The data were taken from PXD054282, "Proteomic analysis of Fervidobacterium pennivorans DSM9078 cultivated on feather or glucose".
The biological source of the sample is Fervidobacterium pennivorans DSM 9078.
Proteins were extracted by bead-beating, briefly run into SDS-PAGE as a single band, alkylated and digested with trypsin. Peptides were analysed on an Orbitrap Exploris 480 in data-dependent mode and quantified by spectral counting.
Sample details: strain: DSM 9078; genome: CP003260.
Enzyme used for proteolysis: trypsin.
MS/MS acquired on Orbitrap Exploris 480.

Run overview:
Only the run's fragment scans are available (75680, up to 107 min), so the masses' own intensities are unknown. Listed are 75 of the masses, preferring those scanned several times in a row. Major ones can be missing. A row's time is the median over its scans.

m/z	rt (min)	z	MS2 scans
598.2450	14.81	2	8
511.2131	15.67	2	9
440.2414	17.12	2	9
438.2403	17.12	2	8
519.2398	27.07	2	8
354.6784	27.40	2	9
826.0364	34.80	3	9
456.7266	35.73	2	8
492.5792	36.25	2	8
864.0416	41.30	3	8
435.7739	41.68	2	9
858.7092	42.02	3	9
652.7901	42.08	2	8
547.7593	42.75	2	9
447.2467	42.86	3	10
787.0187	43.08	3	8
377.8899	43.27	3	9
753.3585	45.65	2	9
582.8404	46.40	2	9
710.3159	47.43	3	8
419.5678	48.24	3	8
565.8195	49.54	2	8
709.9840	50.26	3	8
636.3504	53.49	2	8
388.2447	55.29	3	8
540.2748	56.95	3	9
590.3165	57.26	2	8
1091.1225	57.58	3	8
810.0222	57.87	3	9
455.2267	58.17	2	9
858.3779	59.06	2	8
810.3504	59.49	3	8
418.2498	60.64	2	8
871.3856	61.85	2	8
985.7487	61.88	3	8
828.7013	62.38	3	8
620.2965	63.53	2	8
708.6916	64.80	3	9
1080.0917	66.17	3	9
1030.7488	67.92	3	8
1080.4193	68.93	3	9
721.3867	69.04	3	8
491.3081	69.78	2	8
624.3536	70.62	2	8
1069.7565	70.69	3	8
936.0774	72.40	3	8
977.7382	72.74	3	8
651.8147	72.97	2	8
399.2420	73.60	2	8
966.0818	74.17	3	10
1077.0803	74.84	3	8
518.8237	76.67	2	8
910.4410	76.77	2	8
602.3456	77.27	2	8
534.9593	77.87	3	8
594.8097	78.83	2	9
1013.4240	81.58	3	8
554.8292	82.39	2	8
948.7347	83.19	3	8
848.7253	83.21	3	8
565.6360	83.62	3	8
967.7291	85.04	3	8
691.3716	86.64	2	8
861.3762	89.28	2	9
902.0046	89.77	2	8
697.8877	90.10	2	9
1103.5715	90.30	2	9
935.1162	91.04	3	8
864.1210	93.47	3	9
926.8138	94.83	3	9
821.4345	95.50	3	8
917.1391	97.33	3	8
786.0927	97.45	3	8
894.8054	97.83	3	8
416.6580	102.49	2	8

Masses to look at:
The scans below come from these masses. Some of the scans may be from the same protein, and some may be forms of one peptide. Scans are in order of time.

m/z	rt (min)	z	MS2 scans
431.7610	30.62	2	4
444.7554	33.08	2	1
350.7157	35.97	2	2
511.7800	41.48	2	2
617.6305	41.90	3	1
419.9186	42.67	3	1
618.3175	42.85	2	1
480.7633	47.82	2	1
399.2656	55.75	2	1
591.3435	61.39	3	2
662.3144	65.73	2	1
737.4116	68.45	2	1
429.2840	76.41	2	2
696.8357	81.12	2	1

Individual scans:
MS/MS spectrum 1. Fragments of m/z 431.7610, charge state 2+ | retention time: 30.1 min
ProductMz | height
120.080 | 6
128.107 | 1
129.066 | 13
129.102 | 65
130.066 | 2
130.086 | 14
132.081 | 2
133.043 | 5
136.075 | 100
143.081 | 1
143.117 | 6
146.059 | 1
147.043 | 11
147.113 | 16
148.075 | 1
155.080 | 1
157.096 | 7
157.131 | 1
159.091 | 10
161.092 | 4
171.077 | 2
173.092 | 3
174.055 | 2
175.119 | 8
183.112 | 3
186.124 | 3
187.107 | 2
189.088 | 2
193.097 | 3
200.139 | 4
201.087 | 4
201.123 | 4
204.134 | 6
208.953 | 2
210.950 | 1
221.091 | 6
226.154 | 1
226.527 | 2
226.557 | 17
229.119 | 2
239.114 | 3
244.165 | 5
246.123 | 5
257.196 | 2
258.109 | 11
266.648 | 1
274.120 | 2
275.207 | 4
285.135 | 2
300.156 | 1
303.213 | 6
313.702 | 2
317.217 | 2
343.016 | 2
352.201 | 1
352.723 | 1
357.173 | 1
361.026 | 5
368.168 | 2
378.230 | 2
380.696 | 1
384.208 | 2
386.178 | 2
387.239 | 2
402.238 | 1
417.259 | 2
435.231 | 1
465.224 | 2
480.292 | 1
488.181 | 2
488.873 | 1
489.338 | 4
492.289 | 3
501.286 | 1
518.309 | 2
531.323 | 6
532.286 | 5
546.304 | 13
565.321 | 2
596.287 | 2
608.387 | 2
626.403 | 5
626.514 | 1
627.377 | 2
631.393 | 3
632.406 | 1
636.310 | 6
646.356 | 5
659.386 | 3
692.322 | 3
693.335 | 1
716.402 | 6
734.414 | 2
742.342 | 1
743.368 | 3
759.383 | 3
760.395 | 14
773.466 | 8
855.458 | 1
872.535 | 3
Call: FLREIGK
Chance of being right: 0.90
Matched peaks: 129.102 = y1-H2O, 147.113 = y1, 130.086 = y1-NH3, 546.304 = b4, 204.134 = y2, 716.402 = b6, 120.080 = immonium F, 659.386 = b5, 186.124 = y2-H2O, 631.393 = a5, 518.309 = a4, 417.259 = b3, 187.107 = y2-NH3, 317.217 = y3

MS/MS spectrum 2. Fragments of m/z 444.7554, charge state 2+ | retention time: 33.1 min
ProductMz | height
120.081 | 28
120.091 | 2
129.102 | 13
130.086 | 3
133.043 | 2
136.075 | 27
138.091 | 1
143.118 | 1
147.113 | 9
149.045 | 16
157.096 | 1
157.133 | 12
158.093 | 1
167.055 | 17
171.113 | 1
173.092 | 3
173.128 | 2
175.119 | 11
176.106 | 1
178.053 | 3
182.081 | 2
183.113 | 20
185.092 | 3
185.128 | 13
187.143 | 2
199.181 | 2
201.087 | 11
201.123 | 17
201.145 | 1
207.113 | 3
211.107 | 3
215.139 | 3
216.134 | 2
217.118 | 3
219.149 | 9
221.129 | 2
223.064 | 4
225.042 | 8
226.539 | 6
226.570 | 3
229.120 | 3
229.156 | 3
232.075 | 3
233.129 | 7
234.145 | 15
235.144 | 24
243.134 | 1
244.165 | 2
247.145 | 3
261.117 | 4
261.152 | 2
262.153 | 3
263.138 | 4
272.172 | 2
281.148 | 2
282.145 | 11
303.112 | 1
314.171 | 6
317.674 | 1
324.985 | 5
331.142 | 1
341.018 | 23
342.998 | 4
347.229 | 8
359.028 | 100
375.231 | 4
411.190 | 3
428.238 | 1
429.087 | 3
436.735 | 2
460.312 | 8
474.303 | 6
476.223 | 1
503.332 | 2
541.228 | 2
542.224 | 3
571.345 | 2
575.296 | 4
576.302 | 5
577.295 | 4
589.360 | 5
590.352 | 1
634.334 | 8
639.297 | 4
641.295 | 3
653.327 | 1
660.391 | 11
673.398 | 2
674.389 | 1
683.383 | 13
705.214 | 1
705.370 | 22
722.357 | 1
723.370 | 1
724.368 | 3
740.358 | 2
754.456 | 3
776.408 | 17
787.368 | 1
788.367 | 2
Call: EVAEIISK
Chance of being right: 0.95
Matched peaks: 201.123 = a2, 234.145 = y2, 129.102 = y1-H2O, 282.145 = b3-H2O, 660.391 = y6, 147.113 = y1, 460.312 = y4, 347.229 = y3, 589.360 = y5, 130.086 = y1-NH3, 211.107 = b2-H2O, 229.120 = b2, 217.118 = y2-NH3, 411.190 = b4-H2O, 216.134 = y2-H2O, 571.345 = y5-H2O
Probably co-isolated: IAAC[Carbamidomethyl]VLSR (2+), giving 175.119 = y1, 185.128 = b2, 262.153 = y2, 474.303 = y4, 634.334 = y5, 705.370 = y6, 776.408 = y7

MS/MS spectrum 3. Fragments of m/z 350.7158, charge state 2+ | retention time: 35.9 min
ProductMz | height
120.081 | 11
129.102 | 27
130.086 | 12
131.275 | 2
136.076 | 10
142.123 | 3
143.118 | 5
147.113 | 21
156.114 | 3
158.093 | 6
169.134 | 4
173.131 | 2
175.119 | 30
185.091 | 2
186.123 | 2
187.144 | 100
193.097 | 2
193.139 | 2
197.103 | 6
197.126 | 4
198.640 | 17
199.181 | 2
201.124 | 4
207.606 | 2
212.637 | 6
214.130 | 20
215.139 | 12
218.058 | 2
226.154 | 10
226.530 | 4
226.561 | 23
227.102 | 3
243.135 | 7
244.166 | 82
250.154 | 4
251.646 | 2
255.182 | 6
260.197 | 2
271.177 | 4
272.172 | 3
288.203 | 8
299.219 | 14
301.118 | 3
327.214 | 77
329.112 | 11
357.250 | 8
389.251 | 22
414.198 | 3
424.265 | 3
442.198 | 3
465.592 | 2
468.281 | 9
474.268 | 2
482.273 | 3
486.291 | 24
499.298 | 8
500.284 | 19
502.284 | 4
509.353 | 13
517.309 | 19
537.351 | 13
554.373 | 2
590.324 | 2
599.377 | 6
Call: TITGLVP
Chance of being right: 0.40
Matched peaks: 187.144 = a2, 486.291 = b5, 215.139 = b2, 468.281 = b5-H2O, 599.377 = y6, 197.126 = b2-H2O

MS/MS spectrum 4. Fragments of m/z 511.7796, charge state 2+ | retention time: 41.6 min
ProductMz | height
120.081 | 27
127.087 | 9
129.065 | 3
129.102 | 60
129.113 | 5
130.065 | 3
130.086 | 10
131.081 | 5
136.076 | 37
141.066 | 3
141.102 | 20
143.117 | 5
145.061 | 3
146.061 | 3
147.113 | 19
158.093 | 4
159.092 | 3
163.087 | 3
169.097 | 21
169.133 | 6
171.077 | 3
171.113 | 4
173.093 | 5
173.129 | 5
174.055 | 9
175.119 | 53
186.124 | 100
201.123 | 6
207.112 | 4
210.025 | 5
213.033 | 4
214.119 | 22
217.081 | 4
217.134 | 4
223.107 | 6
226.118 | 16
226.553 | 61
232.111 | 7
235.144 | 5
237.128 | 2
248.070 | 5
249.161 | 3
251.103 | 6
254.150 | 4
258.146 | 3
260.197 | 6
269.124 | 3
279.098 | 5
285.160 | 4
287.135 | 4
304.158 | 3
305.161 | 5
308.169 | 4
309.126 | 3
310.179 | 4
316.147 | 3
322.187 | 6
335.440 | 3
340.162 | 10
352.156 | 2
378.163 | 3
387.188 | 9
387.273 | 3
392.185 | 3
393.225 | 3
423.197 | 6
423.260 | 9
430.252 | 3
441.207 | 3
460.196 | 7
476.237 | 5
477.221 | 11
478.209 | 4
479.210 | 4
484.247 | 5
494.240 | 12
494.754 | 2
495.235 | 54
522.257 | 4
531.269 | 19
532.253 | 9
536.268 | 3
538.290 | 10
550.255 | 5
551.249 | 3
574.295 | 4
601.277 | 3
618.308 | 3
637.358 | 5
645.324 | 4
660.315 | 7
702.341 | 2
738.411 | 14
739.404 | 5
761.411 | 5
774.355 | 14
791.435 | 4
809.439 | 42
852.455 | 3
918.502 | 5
Call: NVATVDYIK
Chance of being right: 0.99
Matched peaks: 186.124 = a2, 129.102 = y1-H2O, 809.439 = y7, 136.076 = immonium Y, 214.119 = b2, 147.113 = y1, 738.411 = y6, 538.290 = y4, 130.086 = y1-NH3, 387.188 = internal ATVD, 423.260 = y3, 260.197 = y2, 637.358 = y5, 310.179 = y5-H2O^2, 791.435 = y7-H2O, 479.210 = internal TVDY, 285.160 = b3, 392.185 = internal DYI

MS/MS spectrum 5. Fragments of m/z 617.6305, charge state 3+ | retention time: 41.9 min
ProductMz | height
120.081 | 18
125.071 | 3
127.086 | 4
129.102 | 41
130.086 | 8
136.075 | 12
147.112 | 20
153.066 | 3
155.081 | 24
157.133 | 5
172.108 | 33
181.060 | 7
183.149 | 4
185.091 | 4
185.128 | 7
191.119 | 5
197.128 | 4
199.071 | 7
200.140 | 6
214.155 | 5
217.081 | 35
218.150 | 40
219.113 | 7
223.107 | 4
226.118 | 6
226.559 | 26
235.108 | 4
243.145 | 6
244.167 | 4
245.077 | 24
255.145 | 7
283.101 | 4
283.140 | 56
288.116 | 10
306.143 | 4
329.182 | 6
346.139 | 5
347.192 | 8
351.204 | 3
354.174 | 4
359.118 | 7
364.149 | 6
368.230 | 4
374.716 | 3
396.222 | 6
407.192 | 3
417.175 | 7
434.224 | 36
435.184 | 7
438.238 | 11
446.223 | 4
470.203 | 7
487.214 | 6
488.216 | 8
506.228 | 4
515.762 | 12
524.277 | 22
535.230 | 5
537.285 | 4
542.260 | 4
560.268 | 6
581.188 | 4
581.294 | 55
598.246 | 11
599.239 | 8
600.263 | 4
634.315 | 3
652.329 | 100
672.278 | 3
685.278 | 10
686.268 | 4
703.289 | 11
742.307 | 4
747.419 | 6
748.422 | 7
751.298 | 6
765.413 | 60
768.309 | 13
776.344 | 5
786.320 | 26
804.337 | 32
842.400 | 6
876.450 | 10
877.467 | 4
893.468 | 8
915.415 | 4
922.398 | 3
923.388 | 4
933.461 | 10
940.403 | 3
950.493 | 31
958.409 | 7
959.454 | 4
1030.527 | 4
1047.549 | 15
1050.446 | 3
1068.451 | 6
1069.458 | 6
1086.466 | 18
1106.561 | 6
Call: DENKESTPGQIAFSEAK
Chance of being right: 0.99
Matched peaks: 652.329 = y6, 765.413 = y7, 283.140 = internal PGQ, 581.294 = y5, 129.102 = y1-H2O, 218.150 = y2, 434.224 = y4, 217.081 = a2, 804.337 = b7, 950.493 = y9, 786.320 = b7-H2O, 155.081 = internal PG, 245.077 = b2, 524.277 = y10^2, 147.112 = y1, 1086.466 = b10, 120.081 = immonium F, 1047.549 = y10, 515.762 = y10-NH3^2, 598.246 = b5-H2O, 438.238 = y8-H2O^2, 703.289 = b6, 933.461 = y9-NH3, 685.278 = b6-H2O, 876.450 = y8-NH3, 893.468 = y8, 130.086 = y1-NH3, 347.192 = y3, 359.118 = b3, 219.113 = internal AF, 958.409 = b9, 185.128 = internal IA, 435.184 = internal AFSE, 329.182 = y3-H2O, 487.214 = b4, 1069.458 = b10-H2O M+1, 1068.451 = b10-H2O, 200.140 = y2-H2O, 243.145 = internal NK, 396.222 = internal PGQI, 364.149 = internal FSE, 776.344 = a7, 157.133 = internal IA-CO, 191.119 = internal AF-CO, 346.139 = internal FSE-H2O, 535.230 = b10-NH3^2, 306.143 = internal AFS, 127.086 = internal PG-CO, 235.108 = b4-H2O^2, 1030.527 = y10-NH3, 446.223 = internal KEST, 686.268 = b6-NH3, 940.403 = b9-H2O, 634.315 = y6-H2O

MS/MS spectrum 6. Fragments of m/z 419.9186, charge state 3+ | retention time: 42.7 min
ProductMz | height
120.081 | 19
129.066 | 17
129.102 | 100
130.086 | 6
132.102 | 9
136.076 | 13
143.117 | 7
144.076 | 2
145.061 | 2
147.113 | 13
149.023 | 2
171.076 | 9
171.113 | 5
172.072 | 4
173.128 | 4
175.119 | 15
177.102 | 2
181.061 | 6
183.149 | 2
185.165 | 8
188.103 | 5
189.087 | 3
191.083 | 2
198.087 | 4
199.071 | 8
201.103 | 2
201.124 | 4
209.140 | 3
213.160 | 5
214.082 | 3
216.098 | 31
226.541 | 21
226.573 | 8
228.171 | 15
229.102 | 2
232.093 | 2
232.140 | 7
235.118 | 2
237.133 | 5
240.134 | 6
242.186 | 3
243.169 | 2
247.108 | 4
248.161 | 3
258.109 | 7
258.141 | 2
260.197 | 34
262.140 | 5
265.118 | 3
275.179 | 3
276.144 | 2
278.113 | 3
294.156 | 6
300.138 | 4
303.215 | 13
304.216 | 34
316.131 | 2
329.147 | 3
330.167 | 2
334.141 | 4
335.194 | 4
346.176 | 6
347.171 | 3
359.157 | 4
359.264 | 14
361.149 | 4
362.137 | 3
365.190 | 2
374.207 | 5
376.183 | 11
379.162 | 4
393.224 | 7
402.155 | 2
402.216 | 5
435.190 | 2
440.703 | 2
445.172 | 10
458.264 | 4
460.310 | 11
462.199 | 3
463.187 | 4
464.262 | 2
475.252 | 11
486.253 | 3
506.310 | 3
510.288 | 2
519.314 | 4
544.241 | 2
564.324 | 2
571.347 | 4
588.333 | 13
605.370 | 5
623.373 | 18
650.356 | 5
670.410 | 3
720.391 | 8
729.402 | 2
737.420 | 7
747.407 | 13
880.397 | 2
Call: LKTDIVLVNDK
Chance of being right: 0.90
Matched peaks: 129.102 = y1-H2O, 588.333 = y5, 147.113 = y1, 376.183 = y3, 475.252 = y4, 130.086 = y1-NH3, 262.140 = y2, 571.347 = b5, 458.264 = b4, 359.157 = y3-NH3, 242.186 = b2, 670.410 = b6, 564.324 = y10-NH3^2

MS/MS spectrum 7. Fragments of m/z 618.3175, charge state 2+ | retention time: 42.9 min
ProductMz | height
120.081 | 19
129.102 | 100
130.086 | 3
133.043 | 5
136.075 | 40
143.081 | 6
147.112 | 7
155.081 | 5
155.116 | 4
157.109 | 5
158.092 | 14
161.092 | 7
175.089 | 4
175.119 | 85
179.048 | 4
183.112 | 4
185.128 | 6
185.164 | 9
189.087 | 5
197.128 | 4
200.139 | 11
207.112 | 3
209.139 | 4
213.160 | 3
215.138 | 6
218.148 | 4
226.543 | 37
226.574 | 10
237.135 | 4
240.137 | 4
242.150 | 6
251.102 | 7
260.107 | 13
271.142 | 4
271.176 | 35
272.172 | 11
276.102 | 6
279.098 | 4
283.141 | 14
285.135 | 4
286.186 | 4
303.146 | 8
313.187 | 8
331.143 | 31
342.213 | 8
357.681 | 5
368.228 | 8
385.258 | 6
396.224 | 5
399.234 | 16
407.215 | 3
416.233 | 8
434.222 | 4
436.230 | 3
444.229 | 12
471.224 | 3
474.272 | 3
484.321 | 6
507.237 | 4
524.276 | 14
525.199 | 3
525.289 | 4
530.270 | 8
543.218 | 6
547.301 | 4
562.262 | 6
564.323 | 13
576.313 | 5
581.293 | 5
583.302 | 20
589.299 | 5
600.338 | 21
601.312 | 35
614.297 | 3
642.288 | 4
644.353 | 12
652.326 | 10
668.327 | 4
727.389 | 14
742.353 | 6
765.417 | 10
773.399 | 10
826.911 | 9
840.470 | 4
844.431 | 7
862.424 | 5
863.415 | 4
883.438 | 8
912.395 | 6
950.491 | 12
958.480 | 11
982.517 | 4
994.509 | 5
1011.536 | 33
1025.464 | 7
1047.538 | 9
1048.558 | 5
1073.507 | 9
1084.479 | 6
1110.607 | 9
Compared with scan 5, this peptide measures about 615.25 Da lighter. The peaks in common include scan 5's y2, y4, y5, y6, y7, y9, y10 and y10^2. Moved by the same mass: scan 5's b7 to 189.087 (b2 here), b10 to 471.224 (b5 here).
Call: STPGQIAFSEAK
Chance of being right: 0.90
Matched peaks: 129.102 = y1-H2O, 120.081 = immonium F, 524.276 = y10^2, 950.491 = y9, 200.139 = y2-H2O, 652.326 = y6, 765.417 = y7, 1047.538 = y10, 147.112 = y1, 161.092 = a2, 581.293 = y5, 189.087 = b2, 218.148 = y2, 434.222 = y4, 471.224 = b5, 130.086 = y1-NH3

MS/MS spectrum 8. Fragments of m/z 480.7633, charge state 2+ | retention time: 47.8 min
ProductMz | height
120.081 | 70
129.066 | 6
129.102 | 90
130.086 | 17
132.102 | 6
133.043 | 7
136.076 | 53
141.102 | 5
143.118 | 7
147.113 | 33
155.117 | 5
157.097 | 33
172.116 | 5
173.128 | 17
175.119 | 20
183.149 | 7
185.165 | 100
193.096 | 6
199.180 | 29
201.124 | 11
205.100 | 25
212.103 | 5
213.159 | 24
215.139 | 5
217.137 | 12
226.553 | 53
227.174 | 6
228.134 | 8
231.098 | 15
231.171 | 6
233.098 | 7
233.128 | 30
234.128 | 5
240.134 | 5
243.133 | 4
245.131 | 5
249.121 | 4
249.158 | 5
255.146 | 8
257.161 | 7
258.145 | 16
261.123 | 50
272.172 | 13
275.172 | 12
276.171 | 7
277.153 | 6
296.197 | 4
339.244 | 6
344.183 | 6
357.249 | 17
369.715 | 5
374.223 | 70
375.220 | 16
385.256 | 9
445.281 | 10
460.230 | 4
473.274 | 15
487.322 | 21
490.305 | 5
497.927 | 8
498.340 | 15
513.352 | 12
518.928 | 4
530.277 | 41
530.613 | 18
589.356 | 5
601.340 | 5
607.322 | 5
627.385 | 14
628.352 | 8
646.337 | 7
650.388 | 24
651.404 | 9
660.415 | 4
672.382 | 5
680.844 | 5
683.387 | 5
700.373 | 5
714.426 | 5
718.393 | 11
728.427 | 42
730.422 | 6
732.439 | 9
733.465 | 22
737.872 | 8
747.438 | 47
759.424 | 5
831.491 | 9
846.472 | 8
Call: TMTEIIPR
Chance of being right: 0.90
Matched peaks: 728.427 = y6, 205.100 = a2, 175.119 = y1, 498.340 = y4, 627.385 = y5, 272.172 = y2, 385.256 = y3, 255.146 = y2-NH3, 233.098 = b2

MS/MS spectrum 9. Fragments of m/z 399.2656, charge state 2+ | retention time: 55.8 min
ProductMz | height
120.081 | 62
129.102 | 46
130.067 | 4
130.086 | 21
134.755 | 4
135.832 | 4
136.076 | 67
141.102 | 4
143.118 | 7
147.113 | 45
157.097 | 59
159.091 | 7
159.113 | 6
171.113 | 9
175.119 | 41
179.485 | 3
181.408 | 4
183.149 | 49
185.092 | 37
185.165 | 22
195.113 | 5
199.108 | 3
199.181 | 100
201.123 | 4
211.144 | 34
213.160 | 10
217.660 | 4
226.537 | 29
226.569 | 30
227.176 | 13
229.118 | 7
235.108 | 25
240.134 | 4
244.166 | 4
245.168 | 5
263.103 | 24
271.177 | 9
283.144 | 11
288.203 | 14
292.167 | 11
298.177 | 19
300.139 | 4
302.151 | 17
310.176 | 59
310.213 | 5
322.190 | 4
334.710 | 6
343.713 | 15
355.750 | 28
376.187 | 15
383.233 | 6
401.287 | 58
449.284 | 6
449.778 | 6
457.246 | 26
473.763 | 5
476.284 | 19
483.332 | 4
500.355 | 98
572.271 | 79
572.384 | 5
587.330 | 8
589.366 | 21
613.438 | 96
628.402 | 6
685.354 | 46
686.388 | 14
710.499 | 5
Call: SPLVLIR
Chance of being right: 0.99
Matched peaks: 500.355 = y4, 613.438 = y5, 157.097 = a2, 401.287 = y3, 175.119 = y1, 185.092 = b2, 355.750 = y6^2, 298.177 = b3, 288.203 = y2, 271.177 = y2-NH3, 710.499 = y6, 310.213 = internal PLV, 483.332 = y4-NH3

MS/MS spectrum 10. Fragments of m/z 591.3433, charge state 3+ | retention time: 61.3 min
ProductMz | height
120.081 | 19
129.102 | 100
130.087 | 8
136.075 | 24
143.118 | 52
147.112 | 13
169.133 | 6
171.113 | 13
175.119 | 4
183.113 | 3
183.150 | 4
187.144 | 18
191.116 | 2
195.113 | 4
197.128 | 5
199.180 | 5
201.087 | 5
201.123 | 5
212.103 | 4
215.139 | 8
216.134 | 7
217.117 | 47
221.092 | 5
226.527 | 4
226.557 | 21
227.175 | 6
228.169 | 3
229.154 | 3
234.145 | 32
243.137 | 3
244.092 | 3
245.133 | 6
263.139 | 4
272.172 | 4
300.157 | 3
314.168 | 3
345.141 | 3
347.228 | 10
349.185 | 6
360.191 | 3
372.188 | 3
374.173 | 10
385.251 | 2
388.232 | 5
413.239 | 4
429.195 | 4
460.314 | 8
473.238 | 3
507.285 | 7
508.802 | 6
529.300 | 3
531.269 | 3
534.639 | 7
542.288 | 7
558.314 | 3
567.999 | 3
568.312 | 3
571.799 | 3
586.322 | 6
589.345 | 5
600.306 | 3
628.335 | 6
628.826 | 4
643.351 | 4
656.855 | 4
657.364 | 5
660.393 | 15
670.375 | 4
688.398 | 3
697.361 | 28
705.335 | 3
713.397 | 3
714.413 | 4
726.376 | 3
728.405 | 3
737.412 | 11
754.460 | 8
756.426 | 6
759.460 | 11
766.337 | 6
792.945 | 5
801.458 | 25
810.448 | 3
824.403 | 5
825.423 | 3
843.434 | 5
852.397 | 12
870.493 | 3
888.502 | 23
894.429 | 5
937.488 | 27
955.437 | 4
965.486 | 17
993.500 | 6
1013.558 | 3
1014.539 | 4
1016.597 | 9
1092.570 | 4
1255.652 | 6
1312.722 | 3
Against scan 2, this peptide measures about 883.51 Da heavier. Shared peaks include that scan's y1, y2, y3, y4 and y6.
Call: AVKNETLKEVAEIISK
Chance of being right: 0.99
Matched peaks: 129.102 = y1-H2O, 143.118 = a2, 217.117 = y2-NH3, 234.145 = y2, 801.458 = y14^2, 888.502 = y8, 660.393 = y6, 171.113 = b2, 147.112 = y1, 759.460 = y7, 737.412 = y13^2, 347.228 = y3, 1016.597 = y9, 130.087 = y1-NH3, 460.314 = y4, 216.134 = y2-H2O, 542.288 = b5, 507.285 = b9^2, 534.639 = y14^3, 508.802 = y9^2, 756.426 = b7, 792.945 = y14-NH3^2, 656.855 = b12^2, 413.239 = internal VAEI, 263.139 = b5-NH3^2, 429.195 = internal EVAE, 728.405 = y13-H2O^2, 1312.722 = b12, 314.168 = internal AEI, 300.157 = internal EVA, 713.397 = b13^2, 1013.558 = b9, 372.188 = internal KNE, 345.141 = internal NET, 870.493 = y8-H2O, 473.238 = internal KNET
Probably co-isolated: MLEIPPDVGGR (2+), giving 175.119 = y1, 245.133 = b2, 374.173 = b3, 388.232 = y4, 600.306 = y6, 697.361 = y7, 810.448 = y8

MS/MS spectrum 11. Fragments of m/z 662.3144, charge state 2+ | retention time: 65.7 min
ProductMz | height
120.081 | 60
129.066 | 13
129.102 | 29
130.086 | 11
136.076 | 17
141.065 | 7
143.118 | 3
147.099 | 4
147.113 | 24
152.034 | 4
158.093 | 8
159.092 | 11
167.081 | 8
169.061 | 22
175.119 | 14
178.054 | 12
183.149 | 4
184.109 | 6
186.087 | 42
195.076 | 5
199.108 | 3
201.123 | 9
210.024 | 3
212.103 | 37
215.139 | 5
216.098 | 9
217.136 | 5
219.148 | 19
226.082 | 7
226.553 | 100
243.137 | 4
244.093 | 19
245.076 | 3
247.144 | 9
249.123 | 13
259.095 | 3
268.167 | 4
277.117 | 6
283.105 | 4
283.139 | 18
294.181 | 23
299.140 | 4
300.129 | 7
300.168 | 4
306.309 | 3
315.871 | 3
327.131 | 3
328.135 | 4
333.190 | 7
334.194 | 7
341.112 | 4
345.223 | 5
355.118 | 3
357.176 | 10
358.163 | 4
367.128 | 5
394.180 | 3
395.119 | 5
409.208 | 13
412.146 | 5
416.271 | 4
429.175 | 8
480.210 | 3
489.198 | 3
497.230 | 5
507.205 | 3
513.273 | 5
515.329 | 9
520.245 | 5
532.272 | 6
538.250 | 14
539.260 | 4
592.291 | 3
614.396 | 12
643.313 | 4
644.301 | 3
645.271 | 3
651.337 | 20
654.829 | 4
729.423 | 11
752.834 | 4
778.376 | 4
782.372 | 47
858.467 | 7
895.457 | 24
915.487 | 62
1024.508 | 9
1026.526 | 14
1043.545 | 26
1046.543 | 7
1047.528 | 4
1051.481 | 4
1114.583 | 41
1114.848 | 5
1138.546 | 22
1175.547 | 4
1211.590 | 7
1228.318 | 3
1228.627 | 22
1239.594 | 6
Call: GQNEIMLEDFK
Chance of being right: 0.99
Matched peaks: 120.081 = immonium F, 782.372 = y6, 186.087 = b2, 129.102 = y1-H2O, 895.457 = y7, 147.113 = y1, 294.181 = y2, 169.061 = b2-NH3, 1138.546 = y9, 651.337 = y5, 538.250 = y4, 409.208 = y3, 130.086 = y1-NH3, 357.176 = internal NEI, 1024.508 = y8, 429.175 = b4, 158.093 = a2, 300.129 = b3, 412.146 = b4-NH3, 520.245 = y4-H2O, 358.163 = internal LED, 283.105 = b3-NH3, 489.198 = internal MLED

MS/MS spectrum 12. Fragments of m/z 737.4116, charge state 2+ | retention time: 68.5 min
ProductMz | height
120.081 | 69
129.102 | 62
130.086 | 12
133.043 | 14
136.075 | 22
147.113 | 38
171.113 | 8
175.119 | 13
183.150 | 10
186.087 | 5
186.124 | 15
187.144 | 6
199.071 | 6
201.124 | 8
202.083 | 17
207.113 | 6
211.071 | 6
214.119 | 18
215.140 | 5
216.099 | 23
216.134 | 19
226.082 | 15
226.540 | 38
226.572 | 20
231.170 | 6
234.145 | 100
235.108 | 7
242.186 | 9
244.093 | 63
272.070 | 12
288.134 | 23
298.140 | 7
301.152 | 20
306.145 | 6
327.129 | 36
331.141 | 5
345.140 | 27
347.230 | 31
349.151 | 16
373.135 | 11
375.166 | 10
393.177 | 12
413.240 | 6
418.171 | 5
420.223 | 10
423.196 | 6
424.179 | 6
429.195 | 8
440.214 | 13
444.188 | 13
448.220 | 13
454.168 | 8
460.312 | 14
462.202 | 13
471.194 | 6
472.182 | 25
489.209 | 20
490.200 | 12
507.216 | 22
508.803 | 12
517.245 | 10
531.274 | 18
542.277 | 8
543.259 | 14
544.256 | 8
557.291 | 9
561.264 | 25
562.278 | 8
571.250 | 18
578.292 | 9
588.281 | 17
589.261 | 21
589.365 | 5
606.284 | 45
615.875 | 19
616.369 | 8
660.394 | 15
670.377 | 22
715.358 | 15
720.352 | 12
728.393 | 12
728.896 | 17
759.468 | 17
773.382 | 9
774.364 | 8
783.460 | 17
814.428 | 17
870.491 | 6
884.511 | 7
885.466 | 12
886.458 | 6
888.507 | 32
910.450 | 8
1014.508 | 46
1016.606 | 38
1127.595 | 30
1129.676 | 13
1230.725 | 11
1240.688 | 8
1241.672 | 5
Against scan 10, the neutral mass is about 298.20 Da lighter. Shared peaks include scan 10's y2, y3, y4, y6, y7, y8, y9 and y9^2. Moved by the same mass: scan 10's b5 to 244.093 (b2 here), b9 to 715.358 (b6 here), b12 to 1014.508 (b9 here).
Call: NETLKEVAEIISK
Chance of being right: 0.99
Matched peaks: 234.145 = y2, 244.093 = b2, 129.102 = y1-H2O, 1014.508 = b9, 1016.606 = y9, 147.113 = y1, 327.129 = b3-H2O, 888.507 = y8, 347.230 = y3, 1127.595 = b10, 345.140 = b3, 216.099 = a2, 216.134 = y2-H2O, 615.875 = y11^2, 759.468 = y7, 728.896 = parent-NH3^2, 814.428 = b7, 226.082 = b2-H2O, 715.358 = b6, 660.394 = y6, 460.312 = y4, 1129.676 = y10, 440.214 = b4-H2O, 130.086 = y1-NH3, 728.393 = parent-H2O^2, 885.466 = b8, 508.803 = y9^2, 1230.725 = y11, 242.186 = internal LK, 429.195 = internal EVAE, 1240.688 = b11, 201.124 = internal IS, 171.113 = internal VA, 870.491 = y8-H2O, 187.144 = internal TL-CO, 413.240 = internal VAEI, 589.365 = y5, 215.140 = internal TL

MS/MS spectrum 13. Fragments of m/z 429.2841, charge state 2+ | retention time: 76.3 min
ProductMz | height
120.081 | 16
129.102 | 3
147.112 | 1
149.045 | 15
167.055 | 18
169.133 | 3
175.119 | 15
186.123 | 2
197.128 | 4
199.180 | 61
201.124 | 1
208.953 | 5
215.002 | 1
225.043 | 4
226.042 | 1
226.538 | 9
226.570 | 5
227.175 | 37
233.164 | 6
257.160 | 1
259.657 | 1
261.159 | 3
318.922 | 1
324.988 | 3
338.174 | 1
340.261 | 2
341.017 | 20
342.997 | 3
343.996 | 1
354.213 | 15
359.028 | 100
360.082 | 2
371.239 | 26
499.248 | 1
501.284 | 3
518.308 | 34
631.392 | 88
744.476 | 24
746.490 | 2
Call: ILLFPVR
Chance of being right: 0.85
Matched peaks: 631.392 = y5, 199.180 = a2, 227.175 = b2, 518.308 = y4, 371.239 = y3, 744.476 = y6, 120.081 = immonium F, 354.213 = y3-NH3, 175.119 = y1, 233.164 = internal LF-CO, 197.128 = internal PV, 501.284 = y4-NH3, 169.133 = internal PV-CO, 261.159 = internal LF, 340.261 = b3, 259.657 = y4^2, 257.160 = y2-NH3

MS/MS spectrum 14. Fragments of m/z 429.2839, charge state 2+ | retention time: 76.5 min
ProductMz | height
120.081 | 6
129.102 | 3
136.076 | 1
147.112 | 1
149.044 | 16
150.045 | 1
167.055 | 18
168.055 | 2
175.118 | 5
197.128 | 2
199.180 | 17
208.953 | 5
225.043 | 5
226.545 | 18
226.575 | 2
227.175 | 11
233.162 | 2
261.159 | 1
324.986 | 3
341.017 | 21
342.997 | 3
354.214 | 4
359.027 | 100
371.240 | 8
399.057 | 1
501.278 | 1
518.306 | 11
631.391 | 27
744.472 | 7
The same precursor as scan 13 and at about the same time. Shared peaks include that scan's b2, y1, y3, y4, y5 and y6.
Call: ILLFPVR
Chance of being right: 0.90
Matched peaks: 631.391 = y5, 199.180 = a2, 227.175 = b2, 518.306 = y4, 371.240 = y3, 744.472 = y6, 120.081 = immonium F, 175.118 = y1, 354.214 = y3-NH3, 501.278 = y4-NH3

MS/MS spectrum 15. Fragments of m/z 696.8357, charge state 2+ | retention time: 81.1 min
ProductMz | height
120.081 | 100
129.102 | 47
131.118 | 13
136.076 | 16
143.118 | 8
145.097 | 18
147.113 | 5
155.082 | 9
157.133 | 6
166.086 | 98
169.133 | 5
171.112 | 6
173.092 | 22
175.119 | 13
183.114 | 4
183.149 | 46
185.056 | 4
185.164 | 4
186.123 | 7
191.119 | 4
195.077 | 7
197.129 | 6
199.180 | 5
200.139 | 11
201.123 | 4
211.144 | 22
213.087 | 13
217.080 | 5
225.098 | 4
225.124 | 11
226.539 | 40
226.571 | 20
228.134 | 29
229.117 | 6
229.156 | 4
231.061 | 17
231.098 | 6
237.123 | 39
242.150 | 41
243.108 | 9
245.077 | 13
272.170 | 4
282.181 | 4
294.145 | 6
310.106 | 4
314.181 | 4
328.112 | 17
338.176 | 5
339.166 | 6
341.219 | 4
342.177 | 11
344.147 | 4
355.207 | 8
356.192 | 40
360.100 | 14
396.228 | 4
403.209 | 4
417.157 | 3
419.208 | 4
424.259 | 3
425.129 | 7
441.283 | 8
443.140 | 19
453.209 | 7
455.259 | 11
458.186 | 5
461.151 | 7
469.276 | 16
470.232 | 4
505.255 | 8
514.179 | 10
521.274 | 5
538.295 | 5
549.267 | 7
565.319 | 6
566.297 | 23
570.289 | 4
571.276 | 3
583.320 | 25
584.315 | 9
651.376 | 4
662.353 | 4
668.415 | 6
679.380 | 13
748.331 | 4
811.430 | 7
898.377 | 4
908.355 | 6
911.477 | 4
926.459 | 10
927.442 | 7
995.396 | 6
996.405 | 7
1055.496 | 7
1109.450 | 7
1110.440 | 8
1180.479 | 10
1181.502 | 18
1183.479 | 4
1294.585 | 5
Call: IQNLNIDDETAF
Chance of being right: 0.99
Matched peaks: 120.081 = immonium F, 166.086 = y1, 242.150 = b2, 356.192 = b3, 237.123 = y2, 583.320 = b5, 566.297 = b5-NH3, 469.276 = b4, 679.380 = b6-NH3, 342.177 = internal NLN, 225.124 = b2-NH3, 455.259 = internal NLNI, 926.459 = b8, 441.283 = a4, 811.430 = b7, 461.151 = internal DDET, 1055.496 = b9, 339.166 = b3-NH3, 458.186 = internal NIDD, 341.219 = internal LNI, 470.232 = internal QNLN, 344.147 = internal IDD

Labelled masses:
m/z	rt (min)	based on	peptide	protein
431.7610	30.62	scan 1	FLREIGK	CRISPR-associated protein, Cmr4 family (H9UDK9)
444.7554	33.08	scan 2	EVAEIISK	CRISPR-associated protein, Cmr4 family (H9UDK9)
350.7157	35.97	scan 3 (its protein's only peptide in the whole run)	TITGLVP (only a guess)	nadD, if the peptide is right (rests on one peptide)
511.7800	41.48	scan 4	NVATVDYIK	CRISPR-associated protein, Cmr4 family (H9UDK9)
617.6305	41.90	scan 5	DENKESTPGQIAFSEAK	CRISPR-associated protein, Cmr4 family (H9UDK9)
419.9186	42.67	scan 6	LKTDIVLVNDK	CRISPR-associated protein, Cmr4 family (H9UDK9)
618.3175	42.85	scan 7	STPGQIAFSEAK	CRISPR-associated protein, Cmr4 family (H9UDK9)
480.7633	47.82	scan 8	TMTEIIPR	CRISPR-associated protein, Cmr4 family (H9UDK9)
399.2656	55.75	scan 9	SPLVLIR	CRISPR-associated protein, Cmr4 family (H9UDK9)
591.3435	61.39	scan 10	AVKNETLKEVAEIISK	CRISPR-associated protein, Cmr4 family (H9UDK9)
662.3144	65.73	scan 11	GQNEIMLEDFK	CRISPR-associated protein, Cmr4 family (H9UDK9)
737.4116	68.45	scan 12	NETLKEVAEIISK	CRISPR-associated protein, Cmr4 family (H9UDK9)
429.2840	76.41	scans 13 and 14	ILLFPVR	CRISPR-associated protein, Cmr4 family (H9UDK9)
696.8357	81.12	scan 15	IQNLNIDDETAF	CRISPR-associated protein, Cmr4 family (H9UDK9)

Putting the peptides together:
- Scans 1, 2, 4, 5, 6, 7, 8, 9, 10, 11, 12, 13, 14 and 15: 13 peptides of CRISPR-associated protein, Cmr4 family (Ferpe_1534, H9UDK9). These scans cover residues 75-98, 109-122, 129-140, 146-156, 159-183, 186-196 and 204-211 of its 294 residues.